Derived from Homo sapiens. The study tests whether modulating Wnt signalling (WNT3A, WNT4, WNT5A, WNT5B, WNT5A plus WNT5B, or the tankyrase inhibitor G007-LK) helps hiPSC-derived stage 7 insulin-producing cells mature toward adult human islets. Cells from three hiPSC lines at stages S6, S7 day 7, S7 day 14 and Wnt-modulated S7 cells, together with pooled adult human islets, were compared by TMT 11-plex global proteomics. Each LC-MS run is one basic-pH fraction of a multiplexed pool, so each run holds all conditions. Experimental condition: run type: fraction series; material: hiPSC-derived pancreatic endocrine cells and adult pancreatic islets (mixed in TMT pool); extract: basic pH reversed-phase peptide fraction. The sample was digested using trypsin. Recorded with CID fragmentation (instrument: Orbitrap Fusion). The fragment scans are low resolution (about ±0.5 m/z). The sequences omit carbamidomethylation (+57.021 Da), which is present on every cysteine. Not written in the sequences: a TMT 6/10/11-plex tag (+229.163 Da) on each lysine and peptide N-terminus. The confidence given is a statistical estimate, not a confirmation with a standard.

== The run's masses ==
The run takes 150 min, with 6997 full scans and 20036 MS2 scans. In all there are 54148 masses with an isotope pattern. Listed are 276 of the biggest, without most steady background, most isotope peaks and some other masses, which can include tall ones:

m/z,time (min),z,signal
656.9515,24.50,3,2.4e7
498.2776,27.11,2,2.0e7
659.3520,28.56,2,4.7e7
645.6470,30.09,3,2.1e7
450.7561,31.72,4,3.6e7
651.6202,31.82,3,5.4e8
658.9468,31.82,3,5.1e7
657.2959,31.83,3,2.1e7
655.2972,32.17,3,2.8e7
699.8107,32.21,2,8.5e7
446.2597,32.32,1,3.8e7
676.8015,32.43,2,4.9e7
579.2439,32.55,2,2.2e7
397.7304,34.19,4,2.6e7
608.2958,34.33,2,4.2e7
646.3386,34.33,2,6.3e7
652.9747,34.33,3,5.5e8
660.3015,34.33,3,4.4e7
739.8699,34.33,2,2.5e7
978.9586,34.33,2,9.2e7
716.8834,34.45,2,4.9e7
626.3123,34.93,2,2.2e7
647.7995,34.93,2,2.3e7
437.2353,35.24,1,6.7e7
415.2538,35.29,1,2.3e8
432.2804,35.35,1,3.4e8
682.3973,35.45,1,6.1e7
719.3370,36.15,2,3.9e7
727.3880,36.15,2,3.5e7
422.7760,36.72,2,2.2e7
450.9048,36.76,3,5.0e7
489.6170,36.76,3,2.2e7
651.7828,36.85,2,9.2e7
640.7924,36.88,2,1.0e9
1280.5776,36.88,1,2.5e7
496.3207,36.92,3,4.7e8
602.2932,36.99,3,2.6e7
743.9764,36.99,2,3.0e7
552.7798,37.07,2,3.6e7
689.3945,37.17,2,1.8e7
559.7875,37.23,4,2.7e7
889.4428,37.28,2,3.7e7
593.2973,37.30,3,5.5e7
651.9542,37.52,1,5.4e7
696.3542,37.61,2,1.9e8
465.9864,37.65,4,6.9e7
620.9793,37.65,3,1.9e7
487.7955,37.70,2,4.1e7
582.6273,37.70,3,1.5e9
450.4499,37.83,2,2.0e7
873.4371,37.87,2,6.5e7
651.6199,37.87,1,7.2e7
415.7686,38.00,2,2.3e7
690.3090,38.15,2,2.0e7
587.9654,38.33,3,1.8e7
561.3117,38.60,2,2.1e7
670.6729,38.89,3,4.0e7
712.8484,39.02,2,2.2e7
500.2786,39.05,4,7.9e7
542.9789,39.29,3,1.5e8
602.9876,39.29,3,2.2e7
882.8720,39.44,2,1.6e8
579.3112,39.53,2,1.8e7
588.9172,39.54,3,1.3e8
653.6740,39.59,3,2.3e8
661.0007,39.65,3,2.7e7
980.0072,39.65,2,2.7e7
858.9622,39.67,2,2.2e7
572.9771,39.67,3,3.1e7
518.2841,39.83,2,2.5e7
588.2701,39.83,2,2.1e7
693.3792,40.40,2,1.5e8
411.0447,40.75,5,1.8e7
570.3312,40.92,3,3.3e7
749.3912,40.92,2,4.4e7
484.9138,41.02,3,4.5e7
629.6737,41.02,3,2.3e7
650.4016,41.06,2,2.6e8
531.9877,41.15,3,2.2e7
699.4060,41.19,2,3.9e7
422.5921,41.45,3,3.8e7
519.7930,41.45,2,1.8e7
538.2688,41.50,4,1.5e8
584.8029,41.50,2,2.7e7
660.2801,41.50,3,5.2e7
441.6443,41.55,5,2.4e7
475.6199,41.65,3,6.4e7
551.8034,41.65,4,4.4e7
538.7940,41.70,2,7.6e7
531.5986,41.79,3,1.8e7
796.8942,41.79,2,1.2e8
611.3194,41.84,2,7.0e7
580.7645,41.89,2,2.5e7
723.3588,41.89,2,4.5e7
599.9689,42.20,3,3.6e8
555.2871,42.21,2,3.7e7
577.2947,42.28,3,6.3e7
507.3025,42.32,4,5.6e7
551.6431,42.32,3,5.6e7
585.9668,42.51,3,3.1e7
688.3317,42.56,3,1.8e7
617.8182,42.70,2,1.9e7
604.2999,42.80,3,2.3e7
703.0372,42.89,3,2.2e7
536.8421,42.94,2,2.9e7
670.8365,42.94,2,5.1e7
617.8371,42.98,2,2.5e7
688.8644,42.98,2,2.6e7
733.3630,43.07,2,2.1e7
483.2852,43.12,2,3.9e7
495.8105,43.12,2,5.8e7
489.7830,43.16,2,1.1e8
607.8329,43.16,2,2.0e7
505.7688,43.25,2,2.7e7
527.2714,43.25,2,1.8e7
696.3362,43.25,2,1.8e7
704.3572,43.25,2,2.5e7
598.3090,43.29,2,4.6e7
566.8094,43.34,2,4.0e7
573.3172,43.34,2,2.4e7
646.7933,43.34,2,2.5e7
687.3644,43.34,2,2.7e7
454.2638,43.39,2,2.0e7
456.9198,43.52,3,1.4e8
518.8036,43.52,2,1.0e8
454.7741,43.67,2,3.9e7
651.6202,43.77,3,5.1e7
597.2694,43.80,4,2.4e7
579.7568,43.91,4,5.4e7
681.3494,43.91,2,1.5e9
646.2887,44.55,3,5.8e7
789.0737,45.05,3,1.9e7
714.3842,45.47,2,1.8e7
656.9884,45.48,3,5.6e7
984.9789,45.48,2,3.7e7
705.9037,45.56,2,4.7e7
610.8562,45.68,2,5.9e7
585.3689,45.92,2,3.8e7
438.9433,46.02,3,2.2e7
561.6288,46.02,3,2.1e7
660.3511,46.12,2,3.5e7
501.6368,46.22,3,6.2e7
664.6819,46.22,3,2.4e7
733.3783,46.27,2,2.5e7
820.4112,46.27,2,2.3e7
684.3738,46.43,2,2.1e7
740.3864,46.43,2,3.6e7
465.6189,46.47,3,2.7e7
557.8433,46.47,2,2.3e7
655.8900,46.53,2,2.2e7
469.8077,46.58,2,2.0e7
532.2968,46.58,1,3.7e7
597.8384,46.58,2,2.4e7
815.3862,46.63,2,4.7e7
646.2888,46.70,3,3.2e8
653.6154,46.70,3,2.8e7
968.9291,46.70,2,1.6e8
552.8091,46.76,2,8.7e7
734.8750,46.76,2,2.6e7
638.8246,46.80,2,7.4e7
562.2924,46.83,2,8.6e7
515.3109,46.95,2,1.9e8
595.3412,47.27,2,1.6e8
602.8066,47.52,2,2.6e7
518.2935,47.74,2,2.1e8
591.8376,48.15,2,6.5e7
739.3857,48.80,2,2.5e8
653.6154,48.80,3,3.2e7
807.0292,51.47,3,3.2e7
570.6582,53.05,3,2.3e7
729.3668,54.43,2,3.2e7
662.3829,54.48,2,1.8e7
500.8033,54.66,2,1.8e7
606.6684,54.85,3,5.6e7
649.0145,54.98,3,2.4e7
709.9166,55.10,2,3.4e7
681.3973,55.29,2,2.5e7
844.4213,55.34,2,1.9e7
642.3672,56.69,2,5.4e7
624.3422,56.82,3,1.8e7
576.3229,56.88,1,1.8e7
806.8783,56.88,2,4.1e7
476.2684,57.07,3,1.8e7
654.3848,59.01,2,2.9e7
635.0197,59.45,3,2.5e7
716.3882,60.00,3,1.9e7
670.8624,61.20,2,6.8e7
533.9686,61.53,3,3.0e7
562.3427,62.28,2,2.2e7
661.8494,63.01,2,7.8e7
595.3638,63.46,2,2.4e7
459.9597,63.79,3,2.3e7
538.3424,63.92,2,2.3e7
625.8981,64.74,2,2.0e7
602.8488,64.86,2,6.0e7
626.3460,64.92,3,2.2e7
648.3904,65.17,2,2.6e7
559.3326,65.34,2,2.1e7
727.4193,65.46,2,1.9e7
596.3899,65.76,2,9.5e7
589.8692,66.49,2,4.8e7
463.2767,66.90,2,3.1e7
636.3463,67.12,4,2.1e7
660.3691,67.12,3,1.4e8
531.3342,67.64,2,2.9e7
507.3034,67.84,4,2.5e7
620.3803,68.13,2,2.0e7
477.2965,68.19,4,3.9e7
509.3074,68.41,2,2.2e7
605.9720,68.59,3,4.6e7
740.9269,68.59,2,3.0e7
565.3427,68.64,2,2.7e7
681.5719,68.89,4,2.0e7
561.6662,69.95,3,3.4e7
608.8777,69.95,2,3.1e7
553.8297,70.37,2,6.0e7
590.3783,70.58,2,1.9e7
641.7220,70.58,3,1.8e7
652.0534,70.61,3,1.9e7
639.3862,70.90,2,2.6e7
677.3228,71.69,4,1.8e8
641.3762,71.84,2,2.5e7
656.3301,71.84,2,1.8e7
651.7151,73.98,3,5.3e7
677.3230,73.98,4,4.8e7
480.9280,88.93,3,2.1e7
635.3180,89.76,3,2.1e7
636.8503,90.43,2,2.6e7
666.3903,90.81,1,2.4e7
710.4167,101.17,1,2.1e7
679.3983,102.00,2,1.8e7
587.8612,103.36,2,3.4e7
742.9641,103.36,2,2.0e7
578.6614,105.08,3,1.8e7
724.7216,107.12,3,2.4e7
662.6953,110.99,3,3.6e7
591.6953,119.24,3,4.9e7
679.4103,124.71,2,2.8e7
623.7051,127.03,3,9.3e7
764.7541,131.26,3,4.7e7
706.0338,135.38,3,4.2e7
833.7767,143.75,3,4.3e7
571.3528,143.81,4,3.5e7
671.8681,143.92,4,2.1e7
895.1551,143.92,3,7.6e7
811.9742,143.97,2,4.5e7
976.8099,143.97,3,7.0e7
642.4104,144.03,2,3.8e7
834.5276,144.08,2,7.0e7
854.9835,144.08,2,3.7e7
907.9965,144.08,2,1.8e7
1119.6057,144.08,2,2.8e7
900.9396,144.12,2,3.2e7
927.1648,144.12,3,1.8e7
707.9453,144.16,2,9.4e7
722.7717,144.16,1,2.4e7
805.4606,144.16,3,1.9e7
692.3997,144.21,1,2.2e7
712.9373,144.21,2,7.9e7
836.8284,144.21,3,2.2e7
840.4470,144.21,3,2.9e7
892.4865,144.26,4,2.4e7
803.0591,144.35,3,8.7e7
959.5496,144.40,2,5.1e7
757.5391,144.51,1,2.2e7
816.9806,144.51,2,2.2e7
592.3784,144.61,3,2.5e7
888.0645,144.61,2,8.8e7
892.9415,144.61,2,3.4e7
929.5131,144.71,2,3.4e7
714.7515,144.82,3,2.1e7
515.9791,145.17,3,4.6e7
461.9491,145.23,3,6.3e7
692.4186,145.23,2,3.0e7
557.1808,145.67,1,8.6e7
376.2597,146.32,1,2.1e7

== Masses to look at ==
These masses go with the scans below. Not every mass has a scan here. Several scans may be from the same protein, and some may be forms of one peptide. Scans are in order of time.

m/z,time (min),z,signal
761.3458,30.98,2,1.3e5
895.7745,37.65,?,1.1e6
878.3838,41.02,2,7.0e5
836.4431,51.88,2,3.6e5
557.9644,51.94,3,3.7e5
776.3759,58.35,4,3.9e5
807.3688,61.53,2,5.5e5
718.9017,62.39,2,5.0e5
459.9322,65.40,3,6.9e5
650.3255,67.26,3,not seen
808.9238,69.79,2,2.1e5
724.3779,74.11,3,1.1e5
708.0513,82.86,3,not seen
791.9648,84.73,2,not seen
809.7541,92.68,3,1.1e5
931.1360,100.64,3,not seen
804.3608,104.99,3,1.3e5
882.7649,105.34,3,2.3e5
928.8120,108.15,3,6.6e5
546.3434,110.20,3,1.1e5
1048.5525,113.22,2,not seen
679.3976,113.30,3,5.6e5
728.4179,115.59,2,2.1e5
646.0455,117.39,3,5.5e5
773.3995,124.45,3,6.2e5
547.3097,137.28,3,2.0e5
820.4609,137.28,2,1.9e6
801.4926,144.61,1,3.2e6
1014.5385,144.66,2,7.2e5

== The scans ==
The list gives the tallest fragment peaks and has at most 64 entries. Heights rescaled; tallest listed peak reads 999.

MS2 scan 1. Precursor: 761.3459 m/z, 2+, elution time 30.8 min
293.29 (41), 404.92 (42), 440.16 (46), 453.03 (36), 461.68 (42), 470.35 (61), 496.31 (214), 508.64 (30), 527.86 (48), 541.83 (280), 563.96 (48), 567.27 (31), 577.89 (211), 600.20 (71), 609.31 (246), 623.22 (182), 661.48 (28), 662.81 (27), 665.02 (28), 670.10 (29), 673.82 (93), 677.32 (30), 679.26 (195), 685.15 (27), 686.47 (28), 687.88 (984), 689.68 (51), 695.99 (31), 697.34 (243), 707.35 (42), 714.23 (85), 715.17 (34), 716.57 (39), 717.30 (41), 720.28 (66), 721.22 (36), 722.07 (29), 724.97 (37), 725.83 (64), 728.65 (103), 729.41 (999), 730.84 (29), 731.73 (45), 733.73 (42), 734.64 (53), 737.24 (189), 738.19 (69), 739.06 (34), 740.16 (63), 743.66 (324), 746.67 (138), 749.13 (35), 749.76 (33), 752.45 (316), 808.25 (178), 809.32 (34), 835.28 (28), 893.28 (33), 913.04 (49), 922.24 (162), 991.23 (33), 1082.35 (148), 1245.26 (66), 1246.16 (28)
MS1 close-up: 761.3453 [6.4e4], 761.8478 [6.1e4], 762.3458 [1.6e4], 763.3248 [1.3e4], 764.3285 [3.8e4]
Suggested sequence: HELQANCYEE
Chance of being right: 99%
Alternative assignments: n/a
Source protein: Cofilin-1 (CFL1, P23528)
Matched peaks:
440.16	y3
496.31	b2
541.83	b7^2
600.20	y4
609.31	b3
623.22	b8^2
687.88	b9^2
695.99	y5-H2O
714.23	y5
715.17	y5+i
720.28	b4-NH3
721.22	b4-NH3+i
737.24	b4
738.19	b4+i
752.45	p-H2O^2
808.25	b5
809.32	b5+i
913.04	y7
922.24	b6
1082.35	b7

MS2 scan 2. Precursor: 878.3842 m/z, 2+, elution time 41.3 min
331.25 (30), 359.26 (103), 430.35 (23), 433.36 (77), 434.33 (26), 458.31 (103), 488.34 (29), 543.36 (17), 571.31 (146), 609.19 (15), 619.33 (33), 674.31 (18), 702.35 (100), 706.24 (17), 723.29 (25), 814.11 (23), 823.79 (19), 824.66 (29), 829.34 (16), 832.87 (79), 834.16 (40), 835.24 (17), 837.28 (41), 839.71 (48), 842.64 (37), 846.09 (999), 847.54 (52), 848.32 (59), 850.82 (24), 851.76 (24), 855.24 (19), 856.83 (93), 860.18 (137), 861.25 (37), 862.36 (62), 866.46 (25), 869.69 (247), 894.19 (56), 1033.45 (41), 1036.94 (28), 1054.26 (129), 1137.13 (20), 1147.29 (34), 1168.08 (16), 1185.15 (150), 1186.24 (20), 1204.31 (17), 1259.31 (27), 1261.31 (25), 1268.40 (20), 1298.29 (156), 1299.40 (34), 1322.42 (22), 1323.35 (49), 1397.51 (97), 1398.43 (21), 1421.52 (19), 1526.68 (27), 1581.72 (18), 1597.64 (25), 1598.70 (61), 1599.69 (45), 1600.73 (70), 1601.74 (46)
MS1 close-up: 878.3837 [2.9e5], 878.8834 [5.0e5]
Suggested sequence: EVLMCGNNNCCR
Chance of being right: 99%
Alternative assignments: n/a
Source protein: DNA (cytosine-5)-methyltransferase 3A (DNMT3A, Q9Y6K1)
Matched peaks:
331.25	a1
359.26	b1
430.35	a2
458.31	b2
543.36	a3
571.31	b3
609.19	y4
702.35	b4
723.29	y5
837.28	y6
862.36	b5
894.19	y7
1033.45	b7
1054.26	y8
1147.29	b8
1185.15	y9
1186.24	y9+i
1298.29	y10
1299.40	y10+i
1397.51	y11
1398.43	y11+i
1421.52	b10
1581.72	b11

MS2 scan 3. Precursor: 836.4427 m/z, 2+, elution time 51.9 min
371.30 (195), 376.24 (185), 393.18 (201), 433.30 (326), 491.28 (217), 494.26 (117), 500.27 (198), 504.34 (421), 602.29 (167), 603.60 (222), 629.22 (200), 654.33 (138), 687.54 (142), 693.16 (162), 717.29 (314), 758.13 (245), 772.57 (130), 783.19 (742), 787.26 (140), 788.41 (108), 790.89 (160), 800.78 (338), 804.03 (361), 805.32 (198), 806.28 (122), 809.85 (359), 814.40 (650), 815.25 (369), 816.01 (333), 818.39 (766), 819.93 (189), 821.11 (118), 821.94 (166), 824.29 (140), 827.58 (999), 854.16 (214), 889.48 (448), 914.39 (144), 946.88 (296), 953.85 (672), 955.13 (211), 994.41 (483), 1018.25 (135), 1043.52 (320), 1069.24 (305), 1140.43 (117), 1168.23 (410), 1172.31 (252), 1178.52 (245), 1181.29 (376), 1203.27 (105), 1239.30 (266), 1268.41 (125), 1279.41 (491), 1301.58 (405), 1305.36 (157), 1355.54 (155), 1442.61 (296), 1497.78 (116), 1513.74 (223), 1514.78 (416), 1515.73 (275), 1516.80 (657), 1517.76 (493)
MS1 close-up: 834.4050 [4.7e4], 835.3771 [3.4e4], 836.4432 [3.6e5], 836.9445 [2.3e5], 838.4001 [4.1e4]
Suggested sequence: YTCEATNVAGK
Chance of being right: 99%
Alternative assignments: n/a
Source protein: Hemicentin-1 (HMCN1, Q96RW7)
Matched peaks:
376.24	y1
393.18	b1
433.30	y2
494.26	b2
504.34	y3
654.33	b3
717.29	y5
783.19	b4
818.39	y6
827.58	p-H2O^2
854.16	b5
889.48	y7
955.13	b6
1018.25	y8
1069.24	b7
1140.43	a8
1168.23	b8
1178.52	y9
1239.30	b9
1279.41	y10

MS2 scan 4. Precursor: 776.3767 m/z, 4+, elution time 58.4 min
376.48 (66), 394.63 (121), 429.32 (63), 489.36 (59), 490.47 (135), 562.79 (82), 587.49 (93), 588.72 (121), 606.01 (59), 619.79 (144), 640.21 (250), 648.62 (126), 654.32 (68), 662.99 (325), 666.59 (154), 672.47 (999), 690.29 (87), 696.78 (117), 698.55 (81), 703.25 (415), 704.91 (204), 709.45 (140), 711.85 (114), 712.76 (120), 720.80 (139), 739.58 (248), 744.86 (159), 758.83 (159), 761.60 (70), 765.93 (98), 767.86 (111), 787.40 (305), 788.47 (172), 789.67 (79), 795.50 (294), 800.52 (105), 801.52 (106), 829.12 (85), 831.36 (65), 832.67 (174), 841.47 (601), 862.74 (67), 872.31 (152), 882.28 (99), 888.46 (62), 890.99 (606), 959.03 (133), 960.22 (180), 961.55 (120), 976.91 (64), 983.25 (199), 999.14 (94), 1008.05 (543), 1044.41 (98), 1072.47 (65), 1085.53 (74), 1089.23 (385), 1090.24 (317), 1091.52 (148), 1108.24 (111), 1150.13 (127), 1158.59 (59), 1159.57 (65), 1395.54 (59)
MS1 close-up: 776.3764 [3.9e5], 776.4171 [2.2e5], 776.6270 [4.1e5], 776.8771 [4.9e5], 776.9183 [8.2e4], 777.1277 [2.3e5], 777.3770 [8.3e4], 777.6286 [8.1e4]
Suggested sequence: MQVDQEEPHVEEQQQQTPAENK plus a sodium ion in place of a proton (+21.982 Da), site not determined
Chance of being right: 90%
Alternative assignments: n/a
Source protein: Heat shock 70 kDa protein 4 (HSPA4, P34932)
Matched peaks:
489.36	b2
690.29	y4
703.25	b4
711.85	b10^2
787.40	y5
788.47	y5+i
831.36	b5
872.31	y20^3
888.46	y6
959.03	y14^2
960.22	b6
1044.41	b15^2
1089.23	b7
1090.24	b7+i
1108.24	b16^2

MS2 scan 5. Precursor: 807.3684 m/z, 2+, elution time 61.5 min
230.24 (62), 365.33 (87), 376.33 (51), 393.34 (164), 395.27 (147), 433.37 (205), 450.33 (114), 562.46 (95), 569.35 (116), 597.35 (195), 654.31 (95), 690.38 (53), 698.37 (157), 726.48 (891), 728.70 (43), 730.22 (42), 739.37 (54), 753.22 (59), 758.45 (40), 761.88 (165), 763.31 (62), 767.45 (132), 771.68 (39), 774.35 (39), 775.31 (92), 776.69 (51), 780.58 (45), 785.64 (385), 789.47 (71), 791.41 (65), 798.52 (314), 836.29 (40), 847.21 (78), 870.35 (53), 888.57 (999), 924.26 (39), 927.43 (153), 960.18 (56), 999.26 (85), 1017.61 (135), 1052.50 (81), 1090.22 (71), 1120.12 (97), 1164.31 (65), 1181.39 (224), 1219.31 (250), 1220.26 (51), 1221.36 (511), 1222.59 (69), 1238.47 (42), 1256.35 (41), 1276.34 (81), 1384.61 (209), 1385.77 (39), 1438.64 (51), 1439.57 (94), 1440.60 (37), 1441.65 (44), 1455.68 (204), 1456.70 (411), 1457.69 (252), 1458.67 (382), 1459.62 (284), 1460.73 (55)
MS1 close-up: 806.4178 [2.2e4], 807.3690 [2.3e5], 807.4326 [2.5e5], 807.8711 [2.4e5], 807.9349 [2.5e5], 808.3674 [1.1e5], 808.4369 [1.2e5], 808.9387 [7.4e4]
Suggested sequence: YTCICYEGYR
Chance of being right: 99%
Alternative assignments: n/a
Source protein: Latent-transforming growth factor beta-binding protein 1 (LTBP1, Q14766)
Matched peaks:
365.33	a1
393.34	b1
395.27	y3
654.31	b3
739.37	a4
767.45	b4
798.52	p-H2O^2
847.21	y6
927.43	b5
1219.31	b7
1220.26	b7+i
1221.36	y9
1276.34	b8
1439.57	b9
1440.60	b9+i

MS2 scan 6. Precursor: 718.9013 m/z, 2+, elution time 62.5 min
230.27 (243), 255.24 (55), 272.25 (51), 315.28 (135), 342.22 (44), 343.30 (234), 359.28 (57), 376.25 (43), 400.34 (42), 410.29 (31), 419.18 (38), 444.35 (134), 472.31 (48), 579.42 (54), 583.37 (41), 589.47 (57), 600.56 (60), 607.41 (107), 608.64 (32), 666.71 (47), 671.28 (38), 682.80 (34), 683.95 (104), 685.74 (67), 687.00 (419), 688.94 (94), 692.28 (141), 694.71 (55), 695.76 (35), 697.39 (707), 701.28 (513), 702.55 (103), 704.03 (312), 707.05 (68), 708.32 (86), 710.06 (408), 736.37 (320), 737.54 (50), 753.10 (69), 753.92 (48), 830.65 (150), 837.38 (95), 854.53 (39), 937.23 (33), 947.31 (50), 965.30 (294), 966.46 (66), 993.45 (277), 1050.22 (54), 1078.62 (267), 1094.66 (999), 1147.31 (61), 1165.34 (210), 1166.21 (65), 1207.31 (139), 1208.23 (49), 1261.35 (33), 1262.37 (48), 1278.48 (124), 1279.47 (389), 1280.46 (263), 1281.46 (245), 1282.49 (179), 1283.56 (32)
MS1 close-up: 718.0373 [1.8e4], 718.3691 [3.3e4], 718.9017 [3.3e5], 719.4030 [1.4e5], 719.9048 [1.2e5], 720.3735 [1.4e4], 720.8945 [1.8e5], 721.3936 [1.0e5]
Suggested sequence: ITYETQISPR
Chance of being right: 99%
Alternative assignments: n/a
Source protein: Inhibitor of nuclear factor kappa-B kinase subunit beta (IKBKB, O14920)
Matched peaks:
255.24	y2-NH3
272.25	y2
315.28	a1
343.30	b1
359.28	y3
444.35	b2
472.31	y4
579.42	a3
583.37	y5-NH3
589.47	b3-H2O
600.56	y5
607.41	b3
701.28	y6
708.32	a4
710.06	p-H2O^2
736.37	b4
737.54	b4+i
830.65	y7
837.38	b5
965.30	b6
966.46	b6+i
993.45	y8
1078.62	b7
1094.66	y9

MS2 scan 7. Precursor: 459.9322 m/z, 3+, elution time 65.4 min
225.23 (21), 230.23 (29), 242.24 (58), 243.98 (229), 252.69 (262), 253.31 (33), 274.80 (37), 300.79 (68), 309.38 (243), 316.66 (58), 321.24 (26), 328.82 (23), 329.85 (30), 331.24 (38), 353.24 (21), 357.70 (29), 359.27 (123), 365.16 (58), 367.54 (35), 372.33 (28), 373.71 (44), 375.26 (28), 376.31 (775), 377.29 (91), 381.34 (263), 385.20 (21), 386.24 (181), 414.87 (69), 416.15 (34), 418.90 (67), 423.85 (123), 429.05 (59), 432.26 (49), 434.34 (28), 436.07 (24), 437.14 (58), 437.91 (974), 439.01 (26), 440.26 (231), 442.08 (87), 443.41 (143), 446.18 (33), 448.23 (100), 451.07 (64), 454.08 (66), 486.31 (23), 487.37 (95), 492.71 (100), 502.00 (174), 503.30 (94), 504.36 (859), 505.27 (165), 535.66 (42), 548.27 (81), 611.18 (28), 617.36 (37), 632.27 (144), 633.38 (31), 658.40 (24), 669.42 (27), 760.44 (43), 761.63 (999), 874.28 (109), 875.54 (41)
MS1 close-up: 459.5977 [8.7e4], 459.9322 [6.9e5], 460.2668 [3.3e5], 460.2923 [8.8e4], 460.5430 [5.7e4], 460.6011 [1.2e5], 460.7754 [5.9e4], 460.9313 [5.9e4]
Suggested sequence: CLEELQK
Chance of being right: 60%
Alternative assignments: AAEMELQK - 35%
The evidence is split between these peptides.
Source protein: Proteasome subunit beta type-2 (PSMB2, P49721), if the peptide is right
Matched peaks, assuming the first:
309.38	y3^2
359.27	y1-NH3
373.71	y4^2
376.31	y1
377.29	y1+i
381.34	b4^2
437.91	b5^2
487.37	y2-NH3
492.71	b6-H2O^2
502.00	b6^2
503.30	b2
504.36	y2
505.27	y2+i
617.36	y3
632.27	b3
633.38	b3+i
875.54	y5

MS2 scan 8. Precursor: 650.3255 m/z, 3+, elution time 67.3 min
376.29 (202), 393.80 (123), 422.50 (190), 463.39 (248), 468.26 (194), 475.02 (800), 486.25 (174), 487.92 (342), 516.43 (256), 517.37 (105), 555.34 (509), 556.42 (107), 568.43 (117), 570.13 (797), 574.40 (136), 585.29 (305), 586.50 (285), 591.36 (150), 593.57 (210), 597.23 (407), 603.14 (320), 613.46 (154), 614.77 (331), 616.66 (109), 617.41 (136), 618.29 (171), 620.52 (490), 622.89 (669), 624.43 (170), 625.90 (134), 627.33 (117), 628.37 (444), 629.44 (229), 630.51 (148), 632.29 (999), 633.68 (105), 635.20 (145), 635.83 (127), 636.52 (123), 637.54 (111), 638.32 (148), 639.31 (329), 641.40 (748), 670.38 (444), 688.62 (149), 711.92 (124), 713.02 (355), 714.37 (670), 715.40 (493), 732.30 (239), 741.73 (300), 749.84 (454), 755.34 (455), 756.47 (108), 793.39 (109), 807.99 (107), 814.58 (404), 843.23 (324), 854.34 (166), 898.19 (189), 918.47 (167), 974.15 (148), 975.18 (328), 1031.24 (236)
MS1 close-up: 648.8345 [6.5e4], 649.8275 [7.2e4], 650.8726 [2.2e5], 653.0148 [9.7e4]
Suggested sequence: EICPGGMGYTVSGVHR
Chance of being right: 90%
Alternative assignments: n/a
Source protein: Latent-transforming growth factor beta-binding protein 1 (LTBP1, Q14766)
Matched peaks:
468.26	y4
516.43	b8^2
555.34	y5
556.42	y5+i
632.29	b3
741.73	b12^2
755.34	y7
756.47	y7+i
843.23	b6
918.47	y8
1031.24	b8

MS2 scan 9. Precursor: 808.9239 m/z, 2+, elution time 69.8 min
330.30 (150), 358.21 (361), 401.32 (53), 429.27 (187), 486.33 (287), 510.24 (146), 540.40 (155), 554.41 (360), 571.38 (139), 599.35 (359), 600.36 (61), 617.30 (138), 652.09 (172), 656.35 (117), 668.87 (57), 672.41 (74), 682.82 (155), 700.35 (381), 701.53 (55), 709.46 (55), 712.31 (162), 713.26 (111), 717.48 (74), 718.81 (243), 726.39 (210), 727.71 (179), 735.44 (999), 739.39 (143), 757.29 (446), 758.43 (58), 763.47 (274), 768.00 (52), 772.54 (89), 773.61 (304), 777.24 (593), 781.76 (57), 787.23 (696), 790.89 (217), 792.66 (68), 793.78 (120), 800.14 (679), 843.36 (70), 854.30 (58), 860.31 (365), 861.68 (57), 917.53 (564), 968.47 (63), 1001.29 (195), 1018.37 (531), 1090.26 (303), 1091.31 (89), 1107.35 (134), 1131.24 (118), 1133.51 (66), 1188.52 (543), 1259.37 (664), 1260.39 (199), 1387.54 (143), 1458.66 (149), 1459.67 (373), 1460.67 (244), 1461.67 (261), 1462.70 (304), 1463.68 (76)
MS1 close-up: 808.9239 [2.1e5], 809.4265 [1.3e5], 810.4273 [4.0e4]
Suggested sequence: QAGLTGPPRPCSF
Chance of being right: 99%
Alternative assignments: n/a
Source protein: Zinc finger MYM-type protein 3 (ZMYM3, Q14202)
Matched peaks:
330.30	a1
358.21	b1
401.32	a2
429.27	b2
486.33	b3
510.24	y4
554.41	b9^2
571.38	a4
599.35	b4
600.36	b4+i
672.41	a5
682.82	b11^2
700.35	b5
701.53	b5+i
726.39	b12^2
739.39	b6-H2O
757.29	b6
758.43	b6+i
763.47	y6
800.14	p-H2O^2
843.36	y7-NH3
854.30	b7
860.31	y7
917.53	y8
1018.37	y9
1188.52	y11
1259.37	y12
1260.39	y12+i

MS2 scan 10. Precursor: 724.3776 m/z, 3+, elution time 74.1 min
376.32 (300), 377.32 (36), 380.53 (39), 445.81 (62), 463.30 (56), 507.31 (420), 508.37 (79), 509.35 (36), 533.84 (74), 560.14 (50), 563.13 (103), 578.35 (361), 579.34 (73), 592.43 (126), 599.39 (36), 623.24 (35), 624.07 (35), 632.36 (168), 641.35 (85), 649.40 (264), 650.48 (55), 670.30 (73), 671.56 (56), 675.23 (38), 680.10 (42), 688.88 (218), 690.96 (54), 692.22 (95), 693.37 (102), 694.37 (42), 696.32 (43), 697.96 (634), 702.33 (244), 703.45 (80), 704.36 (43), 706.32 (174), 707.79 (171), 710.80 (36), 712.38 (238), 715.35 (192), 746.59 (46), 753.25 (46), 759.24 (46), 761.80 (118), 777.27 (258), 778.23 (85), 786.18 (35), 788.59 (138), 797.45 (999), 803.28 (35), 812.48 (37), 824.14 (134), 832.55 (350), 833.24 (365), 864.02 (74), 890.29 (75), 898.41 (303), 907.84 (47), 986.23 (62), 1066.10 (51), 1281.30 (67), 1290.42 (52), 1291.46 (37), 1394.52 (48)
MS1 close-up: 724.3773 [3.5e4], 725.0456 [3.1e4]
Suggested sequence: QAYTGNN[Deamidated]SSQIQAAMK
Chance of being right: 65%
Alternative assignments: QAYTGN[Deamidated]NSSQIQAAMK - 25%
The peaks do not settle the modification site.
Source protein: Mitochondrial import receptor subunit TOM70 (TOMM70, O94826)
Matched peaks, assuming the first:
376.32	y1
377.32	y1+i
445.81	y6^2
507.31	y2
508.37	y2+i
533.84	b8^2
578.35	y3
579.34	y3+i
592.43	b3
632.36	y4-NH3 or b10-H2O^2
641.35	b10^2
649.40	y4
650.48	y4+i
688.88	b11-H2O^2
693.37	b4
694.37	b4+i
697.96	b11^2
702.33	y11-H2O^2
761.80	b12^2
788.59	b13-H2O^2
797.45	b13^2
824.14	b14-H2O^2
833.24	b14^2
898.41	b15^2
1394.52	b11

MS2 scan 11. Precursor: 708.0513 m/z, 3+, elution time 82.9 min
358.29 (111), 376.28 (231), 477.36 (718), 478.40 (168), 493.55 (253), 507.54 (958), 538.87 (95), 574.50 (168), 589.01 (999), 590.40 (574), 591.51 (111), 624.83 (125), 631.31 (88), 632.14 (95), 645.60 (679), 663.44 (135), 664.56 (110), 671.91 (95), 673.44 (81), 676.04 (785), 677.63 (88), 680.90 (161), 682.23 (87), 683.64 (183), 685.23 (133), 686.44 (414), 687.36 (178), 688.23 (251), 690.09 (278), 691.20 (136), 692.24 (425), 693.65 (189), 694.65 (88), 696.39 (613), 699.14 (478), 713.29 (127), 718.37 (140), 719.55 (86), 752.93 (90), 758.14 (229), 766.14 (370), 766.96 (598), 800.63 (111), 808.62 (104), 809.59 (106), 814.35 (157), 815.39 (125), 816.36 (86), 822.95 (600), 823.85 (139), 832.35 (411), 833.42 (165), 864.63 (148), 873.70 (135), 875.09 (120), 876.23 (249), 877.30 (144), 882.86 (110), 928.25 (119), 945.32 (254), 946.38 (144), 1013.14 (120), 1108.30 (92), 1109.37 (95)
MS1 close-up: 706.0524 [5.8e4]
Suggested sequence: QPEEYHYLNQITK with an M+1 precursor
Chance of being right: 99%
Alternative assignments: n/a
Source protein: Unconventional myosin-IXa (MYO9A, B2RTY4)
Matched peaks:
358.29	b1 or y1-H2O
376.28	y1
477.36	y2
478.40	y2+i
507.54	b6^2
589.01	b7^2
590.40	y3
591.51	y3+i
645.60	b8^2
713.29	b4
718.37	y4
719.55	y4+i
766.14	b10^2
822.95	b11^2
832.35	y5
833.42	y5+i
876.23	b5
877.30	b5+i
945.32	y6
946.38	y6+i

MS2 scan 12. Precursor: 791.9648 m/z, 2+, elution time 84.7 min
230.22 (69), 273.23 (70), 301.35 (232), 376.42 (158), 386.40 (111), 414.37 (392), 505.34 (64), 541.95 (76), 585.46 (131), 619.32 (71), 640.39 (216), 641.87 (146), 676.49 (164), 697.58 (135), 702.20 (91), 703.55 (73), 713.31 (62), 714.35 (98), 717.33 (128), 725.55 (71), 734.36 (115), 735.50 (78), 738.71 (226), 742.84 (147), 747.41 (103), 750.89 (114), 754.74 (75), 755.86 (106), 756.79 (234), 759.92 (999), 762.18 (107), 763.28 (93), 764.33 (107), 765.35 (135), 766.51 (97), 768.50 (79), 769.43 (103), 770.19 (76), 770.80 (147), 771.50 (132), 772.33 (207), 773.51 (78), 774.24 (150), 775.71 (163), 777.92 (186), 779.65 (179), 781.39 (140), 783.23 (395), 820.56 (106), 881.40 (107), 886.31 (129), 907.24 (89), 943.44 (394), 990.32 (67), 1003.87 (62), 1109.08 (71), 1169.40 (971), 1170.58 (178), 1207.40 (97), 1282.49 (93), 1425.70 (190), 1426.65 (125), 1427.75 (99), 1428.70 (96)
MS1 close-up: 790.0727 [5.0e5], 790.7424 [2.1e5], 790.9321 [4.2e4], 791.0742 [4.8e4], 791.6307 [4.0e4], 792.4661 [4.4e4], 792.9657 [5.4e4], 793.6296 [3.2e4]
Suggested sequence: ALPEGPLGNEK
Chance of being right: 99%
Alternative assignments: n/a
Source protein: Next to BRCA1 gene 1 protein (NBR1, Q14596)
Matched peaks:
273.23	a1
301.35	b1
376.42	y1
386.40	a2
414.37	b2
505.34	y2
585.46	y9^2
619.32	y3
640.39	b4
641.87	y10^2
676.49	y4
697.58	b5
771.50	y5-H2O
783.23	p-H2O^2
943.44	y7
1169.40	y9
1170.58	y9+i

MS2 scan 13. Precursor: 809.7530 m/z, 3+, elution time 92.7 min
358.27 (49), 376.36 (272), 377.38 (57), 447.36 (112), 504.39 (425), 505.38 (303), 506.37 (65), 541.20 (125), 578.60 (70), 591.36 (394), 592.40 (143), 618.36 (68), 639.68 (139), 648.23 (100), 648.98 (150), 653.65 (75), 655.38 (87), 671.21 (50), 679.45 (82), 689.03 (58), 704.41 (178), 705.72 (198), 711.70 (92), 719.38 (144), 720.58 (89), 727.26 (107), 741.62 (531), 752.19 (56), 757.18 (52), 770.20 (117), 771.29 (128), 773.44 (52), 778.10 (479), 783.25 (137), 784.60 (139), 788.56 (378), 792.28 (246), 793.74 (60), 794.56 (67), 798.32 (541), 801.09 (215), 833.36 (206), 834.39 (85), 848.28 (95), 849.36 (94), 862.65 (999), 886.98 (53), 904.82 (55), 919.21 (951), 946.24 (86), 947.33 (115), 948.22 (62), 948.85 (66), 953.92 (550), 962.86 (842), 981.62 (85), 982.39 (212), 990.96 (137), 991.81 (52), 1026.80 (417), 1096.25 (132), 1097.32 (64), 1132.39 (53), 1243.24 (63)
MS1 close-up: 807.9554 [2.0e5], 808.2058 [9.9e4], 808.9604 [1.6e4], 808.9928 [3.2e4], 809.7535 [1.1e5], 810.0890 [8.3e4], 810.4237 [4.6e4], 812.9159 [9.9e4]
Suggested sequence: QHCPAQESQWLELSGAK
Chance of being right: 99%
Alternative assignments: n/a
Source protein: Plexin-A4 (PLXNA4, Q9HCM2)
Matched peaks:
376.36	y1
377.38	y1+i
447.36	y2
504.39	y3
591.36	y4
592.40	y4+i
648.23	b9^2
655.38	b3
704.41	y5
741.62	b10^2
752.19	b4
798.32	b11^2
833.36	y6
834.39	y6+i
862.65	b12^2
886.98	y14^2
919.21	b13^2
962.86	b14^2
990.96	b15^2
1026.80	b16^2

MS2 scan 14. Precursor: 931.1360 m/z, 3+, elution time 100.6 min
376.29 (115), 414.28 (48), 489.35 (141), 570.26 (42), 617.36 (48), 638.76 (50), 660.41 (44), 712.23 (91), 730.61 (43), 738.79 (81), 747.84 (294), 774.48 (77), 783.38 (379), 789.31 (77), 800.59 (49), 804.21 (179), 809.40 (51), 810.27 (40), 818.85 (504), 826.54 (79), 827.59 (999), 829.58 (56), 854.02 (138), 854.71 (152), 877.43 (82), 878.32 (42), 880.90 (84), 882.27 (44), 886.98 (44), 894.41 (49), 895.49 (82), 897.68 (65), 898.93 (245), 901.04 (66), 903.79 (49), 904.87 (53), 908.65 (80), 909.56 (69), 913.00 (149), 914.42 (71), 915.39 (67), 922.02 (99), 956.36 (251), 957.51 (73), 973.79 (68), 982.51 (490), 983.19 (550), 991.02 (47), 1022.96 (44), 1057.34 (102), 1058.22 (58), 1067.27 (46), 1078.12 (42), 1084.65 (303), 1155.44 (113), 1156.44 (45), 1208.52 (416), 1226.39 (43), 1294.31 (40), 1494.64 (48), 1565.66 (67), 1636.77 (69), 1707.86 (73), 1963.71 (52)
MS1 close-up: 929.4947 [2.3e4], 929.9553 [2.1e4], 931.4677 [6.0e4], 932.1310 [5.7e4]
Suggested sequence: SDVEESDSSEEAAAAQEPLQLK
Chance of being right: 99%
Alternative assignments: n/a
Source protein: Ceramide synthase 4 (CERS4, Q9HA82)
Matched peaks:
376.29	y1
489.35	y2
617.36	y3
660.41	b4
712.23	b11^2
730.61	y4
738.79	b12-H2O^2
747.84	b12^2
774.48	b13-H2O^2
783.38	b13^2
789.31	b5
818.85	b14^2
827.59	y5
854.71	b15^2
901.04	y15^2
983.19	b17^2
1084.65	y7
1208.52	b21^2
1494.64	b12
1565.66	b13
1636.77	b14
1707.86	b15

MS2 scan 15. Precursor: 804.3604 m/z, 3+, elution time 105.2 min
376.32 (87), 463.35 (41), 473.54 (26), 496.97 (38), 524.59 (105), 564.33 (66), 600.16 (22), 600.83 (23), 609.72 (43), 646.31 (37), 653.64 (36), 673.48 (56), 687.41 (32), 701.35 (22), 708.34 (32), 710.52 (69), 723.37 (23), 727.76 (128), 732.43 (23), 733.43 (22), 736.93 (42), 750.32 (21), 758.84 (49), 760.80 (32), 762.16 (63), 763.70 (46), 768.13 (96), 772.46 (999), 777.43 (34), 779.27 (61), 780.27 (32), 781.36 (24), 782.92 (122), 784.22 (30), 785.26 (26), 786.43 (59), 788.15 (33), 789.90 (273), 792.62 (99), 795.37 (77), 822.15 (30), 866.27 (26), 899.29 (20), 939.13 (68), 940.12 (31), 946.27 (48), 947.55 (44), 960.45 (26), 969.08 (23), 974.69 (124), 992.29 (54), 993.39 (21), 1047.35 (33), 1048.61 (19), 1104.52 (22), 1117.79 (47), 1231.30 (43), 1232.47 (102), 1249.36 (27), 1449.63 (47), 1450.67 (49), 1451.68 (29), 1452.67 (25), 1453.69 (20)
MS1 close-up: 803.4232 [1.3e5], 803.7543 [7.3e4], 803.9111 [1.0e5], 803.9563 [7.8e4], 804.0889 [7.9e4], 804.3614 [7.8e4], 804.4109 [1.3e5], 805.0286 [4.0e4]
Suggested sequence: LGLCCITCTYCSQTCQR with an M+1 precursor
Chance of being right: 85%
Alternative assignments: n/a
Source protein: Zinc finger MYM-type protein 3 (ZMYM3, Q14202)
Matched peaks:
524.59	b7^2
564.33	y4
727.76	b10-H2O^2 or b10-NH3^2
779.27	y6
780.27	y6+i
974.69	b14^2
1047.35	b7

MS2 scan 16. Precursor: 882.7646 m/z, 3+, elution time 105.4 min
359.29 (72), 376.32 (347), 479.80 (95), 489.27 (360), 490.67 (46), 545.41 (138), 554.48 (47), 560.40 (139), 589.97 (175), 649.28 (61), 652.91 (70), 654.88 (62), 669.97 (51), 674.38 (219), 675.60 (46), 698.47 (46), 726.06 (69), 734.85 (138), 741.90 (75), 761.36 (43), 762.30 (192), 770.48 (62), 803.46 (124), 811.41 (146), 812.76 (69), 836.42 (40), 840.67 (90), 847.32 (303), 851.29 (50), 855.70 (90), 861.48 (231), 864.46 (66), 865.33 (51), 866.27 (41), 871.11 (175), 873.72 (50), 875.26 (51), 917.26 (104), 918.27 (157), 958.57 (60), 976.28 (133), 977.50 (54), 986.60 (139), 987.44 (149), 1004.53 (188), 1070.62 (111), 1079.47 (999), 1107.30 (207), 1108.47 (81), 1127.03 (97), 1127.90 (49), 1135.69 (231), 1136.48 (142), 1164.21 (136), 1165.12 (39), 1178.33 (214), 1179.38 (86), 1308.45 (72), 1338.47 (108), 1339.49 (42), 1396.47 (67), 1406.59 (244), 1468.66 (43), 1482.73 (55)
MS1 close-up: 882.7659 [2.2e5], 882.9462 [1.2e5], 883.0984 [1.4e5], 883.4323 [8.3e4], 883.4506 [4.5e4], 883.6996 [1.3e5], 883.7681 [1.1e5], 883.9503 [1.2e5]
Suggested sequence: GM[Oxidation]SQLITMACGSCSNENALK
Chance of being right: 99%
Alternative assignments: n/a
Source protein: 4-aminobutyrate aminotransferase, mitochondrial (ABAT, P80404)
Matched peaks:
359.29	y1-NH3
376.32	y1
489.27	y2
560.40	y3
589.97	b9^2
649.28	b4
654.88	y10^2
669.97	b10^2
674.38	y4
698.47	b11^2
734.85	y11^2
741.90	b12^2
761.36	y12-H2O^2
762.30	b5
770.48	y12^2
803.46	y5
812.76	b13-H2O^2
847.32	a6
875.26	b6
917.26	y6
958.57	b7-H2O
976.28	b7
986.60	y7-H2O or b16^2
1004.53	y7
1070.62	b18-H2O^2
1079.47	b18^2
1107.30	y18^2 or b8
1127.03	b19-H2O^2
1178.33	b9
1179.38	b9+i
1308.45	y10
1338.47	b10
1339.49	b10+i
1468.66	y11
1482.73	b12

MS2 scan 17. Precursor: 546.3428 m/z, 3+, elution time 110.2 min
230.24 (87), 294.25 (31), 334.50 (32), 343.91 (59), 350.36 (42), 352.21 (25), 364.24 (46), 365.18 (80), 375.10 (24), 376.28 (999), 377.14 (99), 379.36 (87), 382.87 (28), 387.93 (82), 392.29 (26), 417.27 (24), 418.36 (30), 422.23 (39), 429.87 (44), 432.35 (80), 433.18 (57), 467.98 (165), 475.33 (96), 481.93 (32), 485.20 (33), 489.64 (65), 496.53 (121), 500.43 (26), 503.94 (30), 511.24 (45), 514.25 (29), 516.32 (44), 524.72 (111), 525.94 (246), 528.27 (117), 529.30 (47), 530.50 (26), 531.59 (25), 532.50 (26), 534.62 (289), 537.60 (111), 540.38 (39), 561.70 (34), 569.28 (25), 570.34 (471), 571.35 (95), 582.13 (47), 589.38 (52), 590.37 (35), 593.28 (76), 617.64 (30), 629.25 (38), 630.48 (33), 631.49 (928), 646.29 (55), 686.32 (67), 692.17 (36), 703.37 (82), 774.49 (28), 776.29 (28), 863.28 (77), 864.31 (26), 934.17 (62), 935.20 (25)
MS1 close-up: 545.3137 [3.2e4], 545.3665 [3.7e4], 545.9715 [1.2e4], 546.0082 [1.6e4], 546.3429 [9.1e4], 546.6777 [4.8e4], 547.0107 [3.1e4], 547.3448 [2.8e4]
Suggested sequence: NLIPPVAGGNVK
Chance of being right: 99%
Alternative assignments: n/a
Source protein: Plexin-A4 (PLXNA4, Q9HCM2)
Matched peaks:
376.28	y1
377.14	y1+i
387.93	y6^2
432.35	b6^2
467.98	b7^2
475.33	y2
496.53	b8^2
524.72	b9^2
534.62	y9^2
570.34	b3
589.38	y3
631.49	b11^2
646.29	y4
703.37	y5
774.49	y6

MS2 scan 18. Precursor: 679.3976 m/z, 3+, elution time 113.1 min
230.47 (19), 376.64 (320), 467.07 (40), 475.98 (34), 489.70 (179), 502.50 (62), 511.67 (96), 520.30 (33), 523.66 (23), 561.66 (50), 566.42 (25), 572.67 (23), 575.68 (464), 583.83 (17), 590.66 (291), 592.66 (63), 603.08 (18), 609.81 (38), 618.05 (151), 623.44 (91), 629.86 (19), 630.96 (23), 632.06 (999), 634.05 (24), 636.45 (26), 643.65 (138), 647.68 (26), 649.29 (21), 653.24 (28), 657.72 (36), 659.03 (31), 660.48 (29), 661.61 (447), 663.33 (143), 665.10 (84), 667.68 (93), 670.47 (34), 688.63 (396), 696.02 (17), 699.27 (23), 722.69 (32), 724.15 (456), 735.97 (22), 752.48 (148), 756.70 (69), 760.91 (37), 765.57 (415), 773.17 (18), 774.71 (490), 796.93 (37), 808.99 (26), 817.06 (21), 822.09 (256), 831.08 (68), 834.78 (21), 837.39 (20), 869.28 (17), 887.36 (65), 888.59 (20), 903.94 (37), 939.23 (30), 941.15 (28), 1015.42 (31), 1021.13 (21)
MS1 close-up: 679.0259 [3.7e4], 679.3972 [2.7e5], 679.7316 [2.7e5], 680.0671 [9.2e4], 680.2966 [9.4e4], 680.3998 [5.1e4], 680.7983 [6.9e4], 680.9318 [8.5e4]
Suggested sequence: AGPHCPTAQLIATLK
Chance of being right: 99%
Alternative assignments: n/a
Source protein: Platelet factor 4 variant (PF4V1, P10720) (or a close relative)
Matched peaks:
376.64	y1
475.98	b7^2
489.70	y2
511.67	b8^2
572.67	y3-H2O
575.68	b9^2
590.66	y3
592.66	b4
632.06	b10^2
661.61	y4
688.63	b11^2
724.15	b12^2
752.48	b5
756.70	y5-H2O
765.57	b13-H2O^2
774.71	y5
822.09	b14-H2O^2

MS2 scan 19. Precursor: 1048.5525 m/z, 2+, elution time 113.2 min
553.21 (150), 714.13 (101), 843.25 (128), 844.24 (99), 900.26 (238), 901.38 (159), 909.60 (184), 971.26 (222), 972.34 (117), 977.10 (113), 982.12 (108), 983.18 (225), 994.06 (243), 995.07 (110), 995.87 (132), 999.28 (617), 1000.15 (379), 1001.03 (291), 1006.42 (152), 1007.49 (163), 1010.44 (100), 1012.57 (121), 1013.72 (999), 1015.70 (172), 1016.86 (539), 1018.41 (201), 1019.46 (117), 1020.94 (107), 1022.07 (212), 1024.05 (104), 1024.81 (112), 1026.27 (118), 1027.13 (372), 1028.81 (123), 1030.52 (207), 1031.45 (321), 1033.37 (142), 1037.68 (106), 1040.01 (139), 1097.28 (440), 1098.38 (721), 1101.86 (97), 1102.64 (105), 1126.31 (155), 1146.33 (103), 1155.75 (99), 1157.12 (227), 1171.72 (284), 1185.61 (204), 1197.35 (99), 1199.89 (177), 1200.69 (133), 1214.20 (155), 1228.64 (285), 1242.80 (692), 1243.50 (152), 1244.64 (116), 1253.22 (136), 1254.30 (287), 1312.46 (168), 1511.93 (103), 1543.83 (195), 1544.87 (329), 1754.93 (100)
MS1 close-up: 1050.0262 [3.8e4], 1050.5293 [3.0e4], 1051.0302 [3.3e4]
Suggested sequence: LNEQEGVPSVFNPPPSR
Chance of being right: 40%
Alternative assignments: n/a
Source protein: FAS-associated factor 2 (FAF2, Q96CS3), if the peptide is right
Matched peaks:
553.21	y5
714.13	b4
843.25	b5
900.26	b6
901.38	b6+i
971.26	a7
999.28	b7
1097.28	y10
1253.22	y12

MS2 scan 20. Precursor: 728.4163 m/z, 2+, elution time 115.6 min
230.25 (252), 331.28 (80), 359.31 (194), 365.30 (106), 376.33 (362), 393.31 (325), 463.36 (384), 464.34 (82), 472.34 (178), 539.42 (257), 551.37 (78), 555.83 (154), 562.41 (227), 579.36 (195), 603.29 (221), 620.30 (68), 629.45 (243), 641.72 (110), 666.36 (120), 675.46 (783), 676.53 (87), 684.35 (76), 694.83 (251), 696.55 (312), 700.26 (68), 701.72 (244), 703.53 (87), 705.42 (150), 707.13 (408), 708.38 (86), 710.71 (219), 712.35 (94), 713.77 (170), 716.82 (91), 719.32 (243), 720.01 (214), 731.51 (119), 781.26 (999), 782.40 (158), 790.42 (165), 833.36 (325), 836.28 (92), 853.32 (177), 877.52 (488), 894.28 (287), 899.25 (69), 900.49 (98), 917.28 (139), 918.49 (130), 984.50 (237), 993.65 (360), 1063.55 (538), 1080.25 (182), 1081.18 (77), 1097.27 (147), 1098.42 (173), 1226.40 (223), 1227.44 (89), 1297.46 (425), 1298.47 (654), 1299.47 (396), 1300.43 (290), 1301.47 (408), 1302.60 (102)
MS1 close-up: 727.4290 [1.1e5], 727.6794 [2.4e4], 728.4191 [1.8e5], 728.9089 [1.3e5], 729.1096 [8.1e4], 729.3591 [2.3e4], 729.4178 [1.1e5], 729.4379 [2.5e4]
Suggested sequence: YWSDLVSK
Chance of being right: 99%
Alternative assignments: n/a
Source protein: Testis-expressed protein 2 (TEX2, Q8IWB9)
Matched peaks:
359.31	y1-NH3
365.30	a1
376.33	y1
393.31	b1
463.36	y2
464.34	y2+i
551.37	a2
562.41	y3
579.36	b2
666.36	b3
675.46	y4
676.53	y4+i
719.32	p-H2O^2
781.26	b4
782.40	b4+i
790.42	y5
877.52	y6
993.65	b6
1063.55	y7

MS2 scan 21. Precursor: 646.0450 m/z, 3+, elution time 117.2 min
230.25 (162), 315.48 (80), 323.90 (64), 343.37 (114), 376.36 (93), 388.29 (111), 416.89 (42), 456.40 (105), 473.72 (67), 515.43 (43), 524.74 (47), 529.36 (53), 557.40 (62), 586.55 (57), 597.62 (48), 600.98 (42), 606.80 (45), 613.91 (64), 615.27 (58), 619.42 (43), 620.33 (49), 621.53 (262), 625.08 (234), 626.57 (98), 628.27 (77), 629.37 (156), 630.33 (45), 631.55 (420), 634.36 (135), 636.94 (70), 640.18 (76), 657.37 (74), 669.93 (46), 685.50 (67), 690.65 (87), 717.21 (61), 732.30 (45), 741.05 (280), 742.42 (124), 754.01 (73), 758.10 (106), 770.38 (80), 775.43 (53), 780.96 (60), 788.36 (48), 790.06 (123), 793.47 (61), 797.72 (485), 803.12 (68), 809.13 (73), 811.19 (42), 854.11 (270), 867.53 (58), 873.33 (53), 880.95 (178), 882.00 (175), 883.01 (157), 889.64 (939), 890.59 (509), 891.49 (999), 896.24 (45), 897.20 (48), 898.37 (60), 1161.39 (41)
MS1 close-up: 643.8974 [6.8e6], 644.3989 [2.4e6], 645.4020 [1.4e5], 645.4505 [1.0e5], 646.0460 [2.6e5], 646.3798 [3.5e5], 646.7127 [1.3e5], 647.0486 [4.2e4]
Suggested sequence: LLTQGFTNWNKR
Chance of being right: 99%
Alternative assignments: n/a
Source protein: SWI/SNF-related matrix-associated actin-dependent regulator of chromatin subfamily A member 5 (SMARCA5, O60264)
Matched peaks:
323.90	y3^2
343.37	b1
416.89	y4^2
456.40	b2
557.40	b3
626.57	y8^2
629.37	y3-NH3
630.33	y3-NH3+i
685.50	b4
690.65	y9^2
741.05	y10^2
742.42	b5
797.72	y11^2
889.64	b6
890.59	b6+i

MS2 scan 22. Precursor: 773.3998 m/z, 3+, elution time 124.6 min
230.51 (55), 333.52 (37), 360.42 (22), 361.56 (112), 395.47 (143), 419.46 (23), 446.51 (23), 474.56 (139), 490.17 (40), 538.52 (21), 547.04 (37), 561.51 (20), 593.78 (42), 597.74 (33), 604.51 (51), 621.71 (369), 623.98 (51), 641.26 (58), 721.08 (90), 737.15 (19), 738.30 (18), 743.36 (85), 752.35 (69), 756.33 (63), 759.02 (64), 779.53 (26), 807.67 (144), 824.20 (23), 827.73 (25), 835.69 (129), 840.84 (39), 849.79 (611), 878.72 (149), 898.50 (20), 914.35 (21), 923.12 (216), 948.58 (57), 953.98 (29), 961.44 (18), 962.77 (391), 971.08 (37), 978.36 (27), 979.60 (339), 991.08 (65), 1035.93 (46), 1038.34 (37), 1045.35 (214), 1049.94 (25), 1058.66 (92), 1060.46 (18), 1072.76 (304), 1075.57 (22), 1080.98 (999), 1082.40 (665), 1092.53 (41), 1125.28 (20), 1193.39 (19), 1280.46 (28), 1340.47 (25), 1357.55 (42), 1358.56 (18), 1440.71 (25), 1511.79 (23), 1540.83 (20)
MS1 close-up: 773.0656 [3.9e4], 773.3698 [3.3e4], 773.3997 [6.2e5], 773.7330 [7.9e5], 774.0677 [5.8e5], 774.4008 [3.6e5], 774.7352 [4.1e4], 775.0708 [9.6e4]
Suggested sequence: MLFWACSTNKPEGYR
Chance of being right: 99%
Alternative assignments: n/a
Source protein: FAS-associated factor 2 (FAF2, Q96CS3)
Matched peaks:
333.52	a1
361.56	b1
395.47	y3
446.51	a2
474.56	b2
490.17	y6^2
547.04	y7^2
597.74	y8^2
604.51	y5-NH3
621.71	b3 or y5
641.26	y9^2
721.08	y10^2
807.67	b4
849.79	y12^2 or b10^2
878.72	b5
914.35	y13-H2O^2
923.12	y13^2
962.77	b12^2
979.60	y14^2
1072.76	b14^2

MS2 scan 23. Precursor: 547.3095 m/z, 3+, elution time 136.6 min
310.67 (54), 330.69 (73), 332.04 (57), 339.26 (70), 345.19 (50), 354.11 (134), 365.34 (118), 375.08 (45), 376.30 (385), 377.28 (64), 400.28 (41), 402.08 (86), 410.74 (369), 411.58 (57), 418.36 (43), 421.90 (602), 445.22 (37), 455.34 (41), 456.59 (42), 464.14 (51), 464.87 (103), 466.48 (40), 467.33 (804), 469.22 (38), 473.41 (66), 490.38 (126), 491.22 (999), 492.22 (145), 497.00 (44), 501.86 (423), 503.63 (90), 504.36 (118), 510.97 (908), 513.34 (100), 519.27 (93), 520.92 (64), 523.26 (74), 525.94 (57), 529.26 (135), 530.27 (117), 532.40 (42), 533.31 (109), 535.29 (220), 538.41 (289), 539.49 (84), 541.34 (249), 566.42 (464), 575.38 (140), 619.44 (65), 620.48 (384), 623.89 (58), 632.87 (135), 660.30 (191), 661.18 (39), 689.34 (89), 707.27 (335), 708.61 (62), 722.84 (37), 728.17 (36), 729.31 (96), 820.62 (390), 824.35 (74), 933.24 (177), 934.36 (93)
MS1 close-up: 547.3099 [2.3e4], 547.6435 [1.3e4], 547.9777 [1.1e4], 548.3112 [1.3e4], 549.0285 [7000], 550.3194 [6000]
Suggested sequence: AVLFCLSEDK
Chance of being right: 99%
Alternative assignments: n/a
Source protein: Cofilin-1 (CFL1, P23528)
Matched peaks:
354.11	y4^2
376.30	y1
377.28	y1+i
400.28	b2
410.74	y5^2 or b5^2
467.33	b6^2
491.22	y2
492.22	y2+i
501.86	b7-H2O^2
510.97	b7^2
513.34	b3
541.34	p-H2O^3
566.42	b8-H2O^2
575.38	b8^2
620.48	y3
632.87	b9^2
660.30	b4
661.18	b4+i
689.34	y4-H2O
707.27	y4
820.62	y5 or b5

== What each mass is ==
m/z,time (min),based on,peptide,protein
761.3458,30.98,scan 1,HELQANCYEE,CFL1
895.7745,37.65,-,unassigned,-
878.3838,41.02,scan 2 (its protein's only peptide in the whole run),EVLMCGNNNCCR,DNMT3A (rests on one peptide)
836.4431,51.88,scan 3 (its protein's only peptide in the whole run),YTCEATNVAGK,HMCN1 (rests on one peptide)
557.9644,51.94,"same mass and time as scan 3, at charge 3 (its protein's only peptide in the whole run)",YTCEATNVAGK,HMCN1 (rests on one peptide)
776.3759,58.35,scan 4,MQVDQEEPHVEEQQQQTPAENK + a sodium ion in place of a proton (+21.982 Da) (site open),HSPA4
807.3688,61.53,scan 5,YTCICYEGYR,LTBP1
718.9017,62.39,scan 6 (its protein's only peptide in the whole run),ITYETQISPR,IKBKB (rests on one peptide)
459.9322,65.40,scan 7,CLEELQK (uncertain),"PSMB2, if the peptide is right"
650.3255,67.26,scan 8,EICPGGMGYTVSGVHR,LTBP1
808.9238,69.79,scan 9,QAGLTGPPRPCSF,ZMYM3
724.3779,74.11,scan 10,QAYTGNN[Deamidated]SSQIQAAMK (site uncertain),TOMM70
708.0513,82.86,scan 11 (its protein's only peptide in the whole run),QPEEYHYLNQITK with an M+1 precursor,MYO9A (rests on one peptide)
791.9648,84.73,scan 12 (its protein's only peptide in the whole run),ALPEGPLGNEK,NBR1 (rests on one peptide)
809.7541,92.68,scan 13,QHCPAQESQWLELSGAK,PLXNA4
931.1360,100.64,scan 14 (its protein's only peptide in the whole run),SDVEESDSSEEAAAAQEPLQLK,CERS4 (rests on one peptide)
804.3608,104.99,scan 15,LGLCCITCTYCSQTCQR with an M+1 precursor,ZMYM3
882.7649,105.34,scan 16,GM[Oxidation]SQLITMACGSCSNENALK,ABAT
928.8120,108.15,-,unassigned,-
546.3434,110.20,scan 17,NLIPPVAGGNVK,PLXNA4
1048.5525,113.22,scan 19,LNEQEGVPSVFNPPPSR (only a guess),"FAF2, if the peptide is right"
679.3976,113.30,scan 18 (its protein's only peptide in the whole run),AGPHCPTAQLIATLK,PF4V1 (or a close relative) (rests on one peptide)
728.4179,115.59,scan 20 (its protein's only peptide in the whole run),YWSDLVSK,TEX2 (rests on one peptide)
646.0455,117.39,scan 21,LLTQGFTNWNKR,SMARCA5
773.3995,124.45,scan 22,MLFWACSTNKPEGYR,FAF2
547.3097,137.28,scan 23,AVLFCLSEDK,CFL1
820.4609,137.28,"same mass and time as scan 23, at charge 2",AVLFCLSEDK,CFL1
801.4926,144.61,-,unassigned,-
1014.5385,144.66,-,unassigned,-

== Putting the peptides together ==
- Scans 1 and 23: 2 peptides of Cofilin-1 (CFL1, P23528). These scans cover residues 35-44 and 133-142 of its 166 residues.
- Scans 5 and 8: 2 peptides of Latent-transforming growth factor beta-binding protein 1 (LTBP1, Q14766). These scans cover residues 727-742 and 896-905 of its 1721 residues.
- Scans 9 and 15: 2 peptides of Zinc finger MYM-type protein 3 (ZMYM3, Q14202). These scans cover residues 536-548 and 672-688 of its 1370 residues.
- Scans 13 and 17: 2 peptides of Plexin-A4 (PLXNA4, Q9HCM2). These scans cover residues 836-852 and 1167-1178 of its 1894 residues.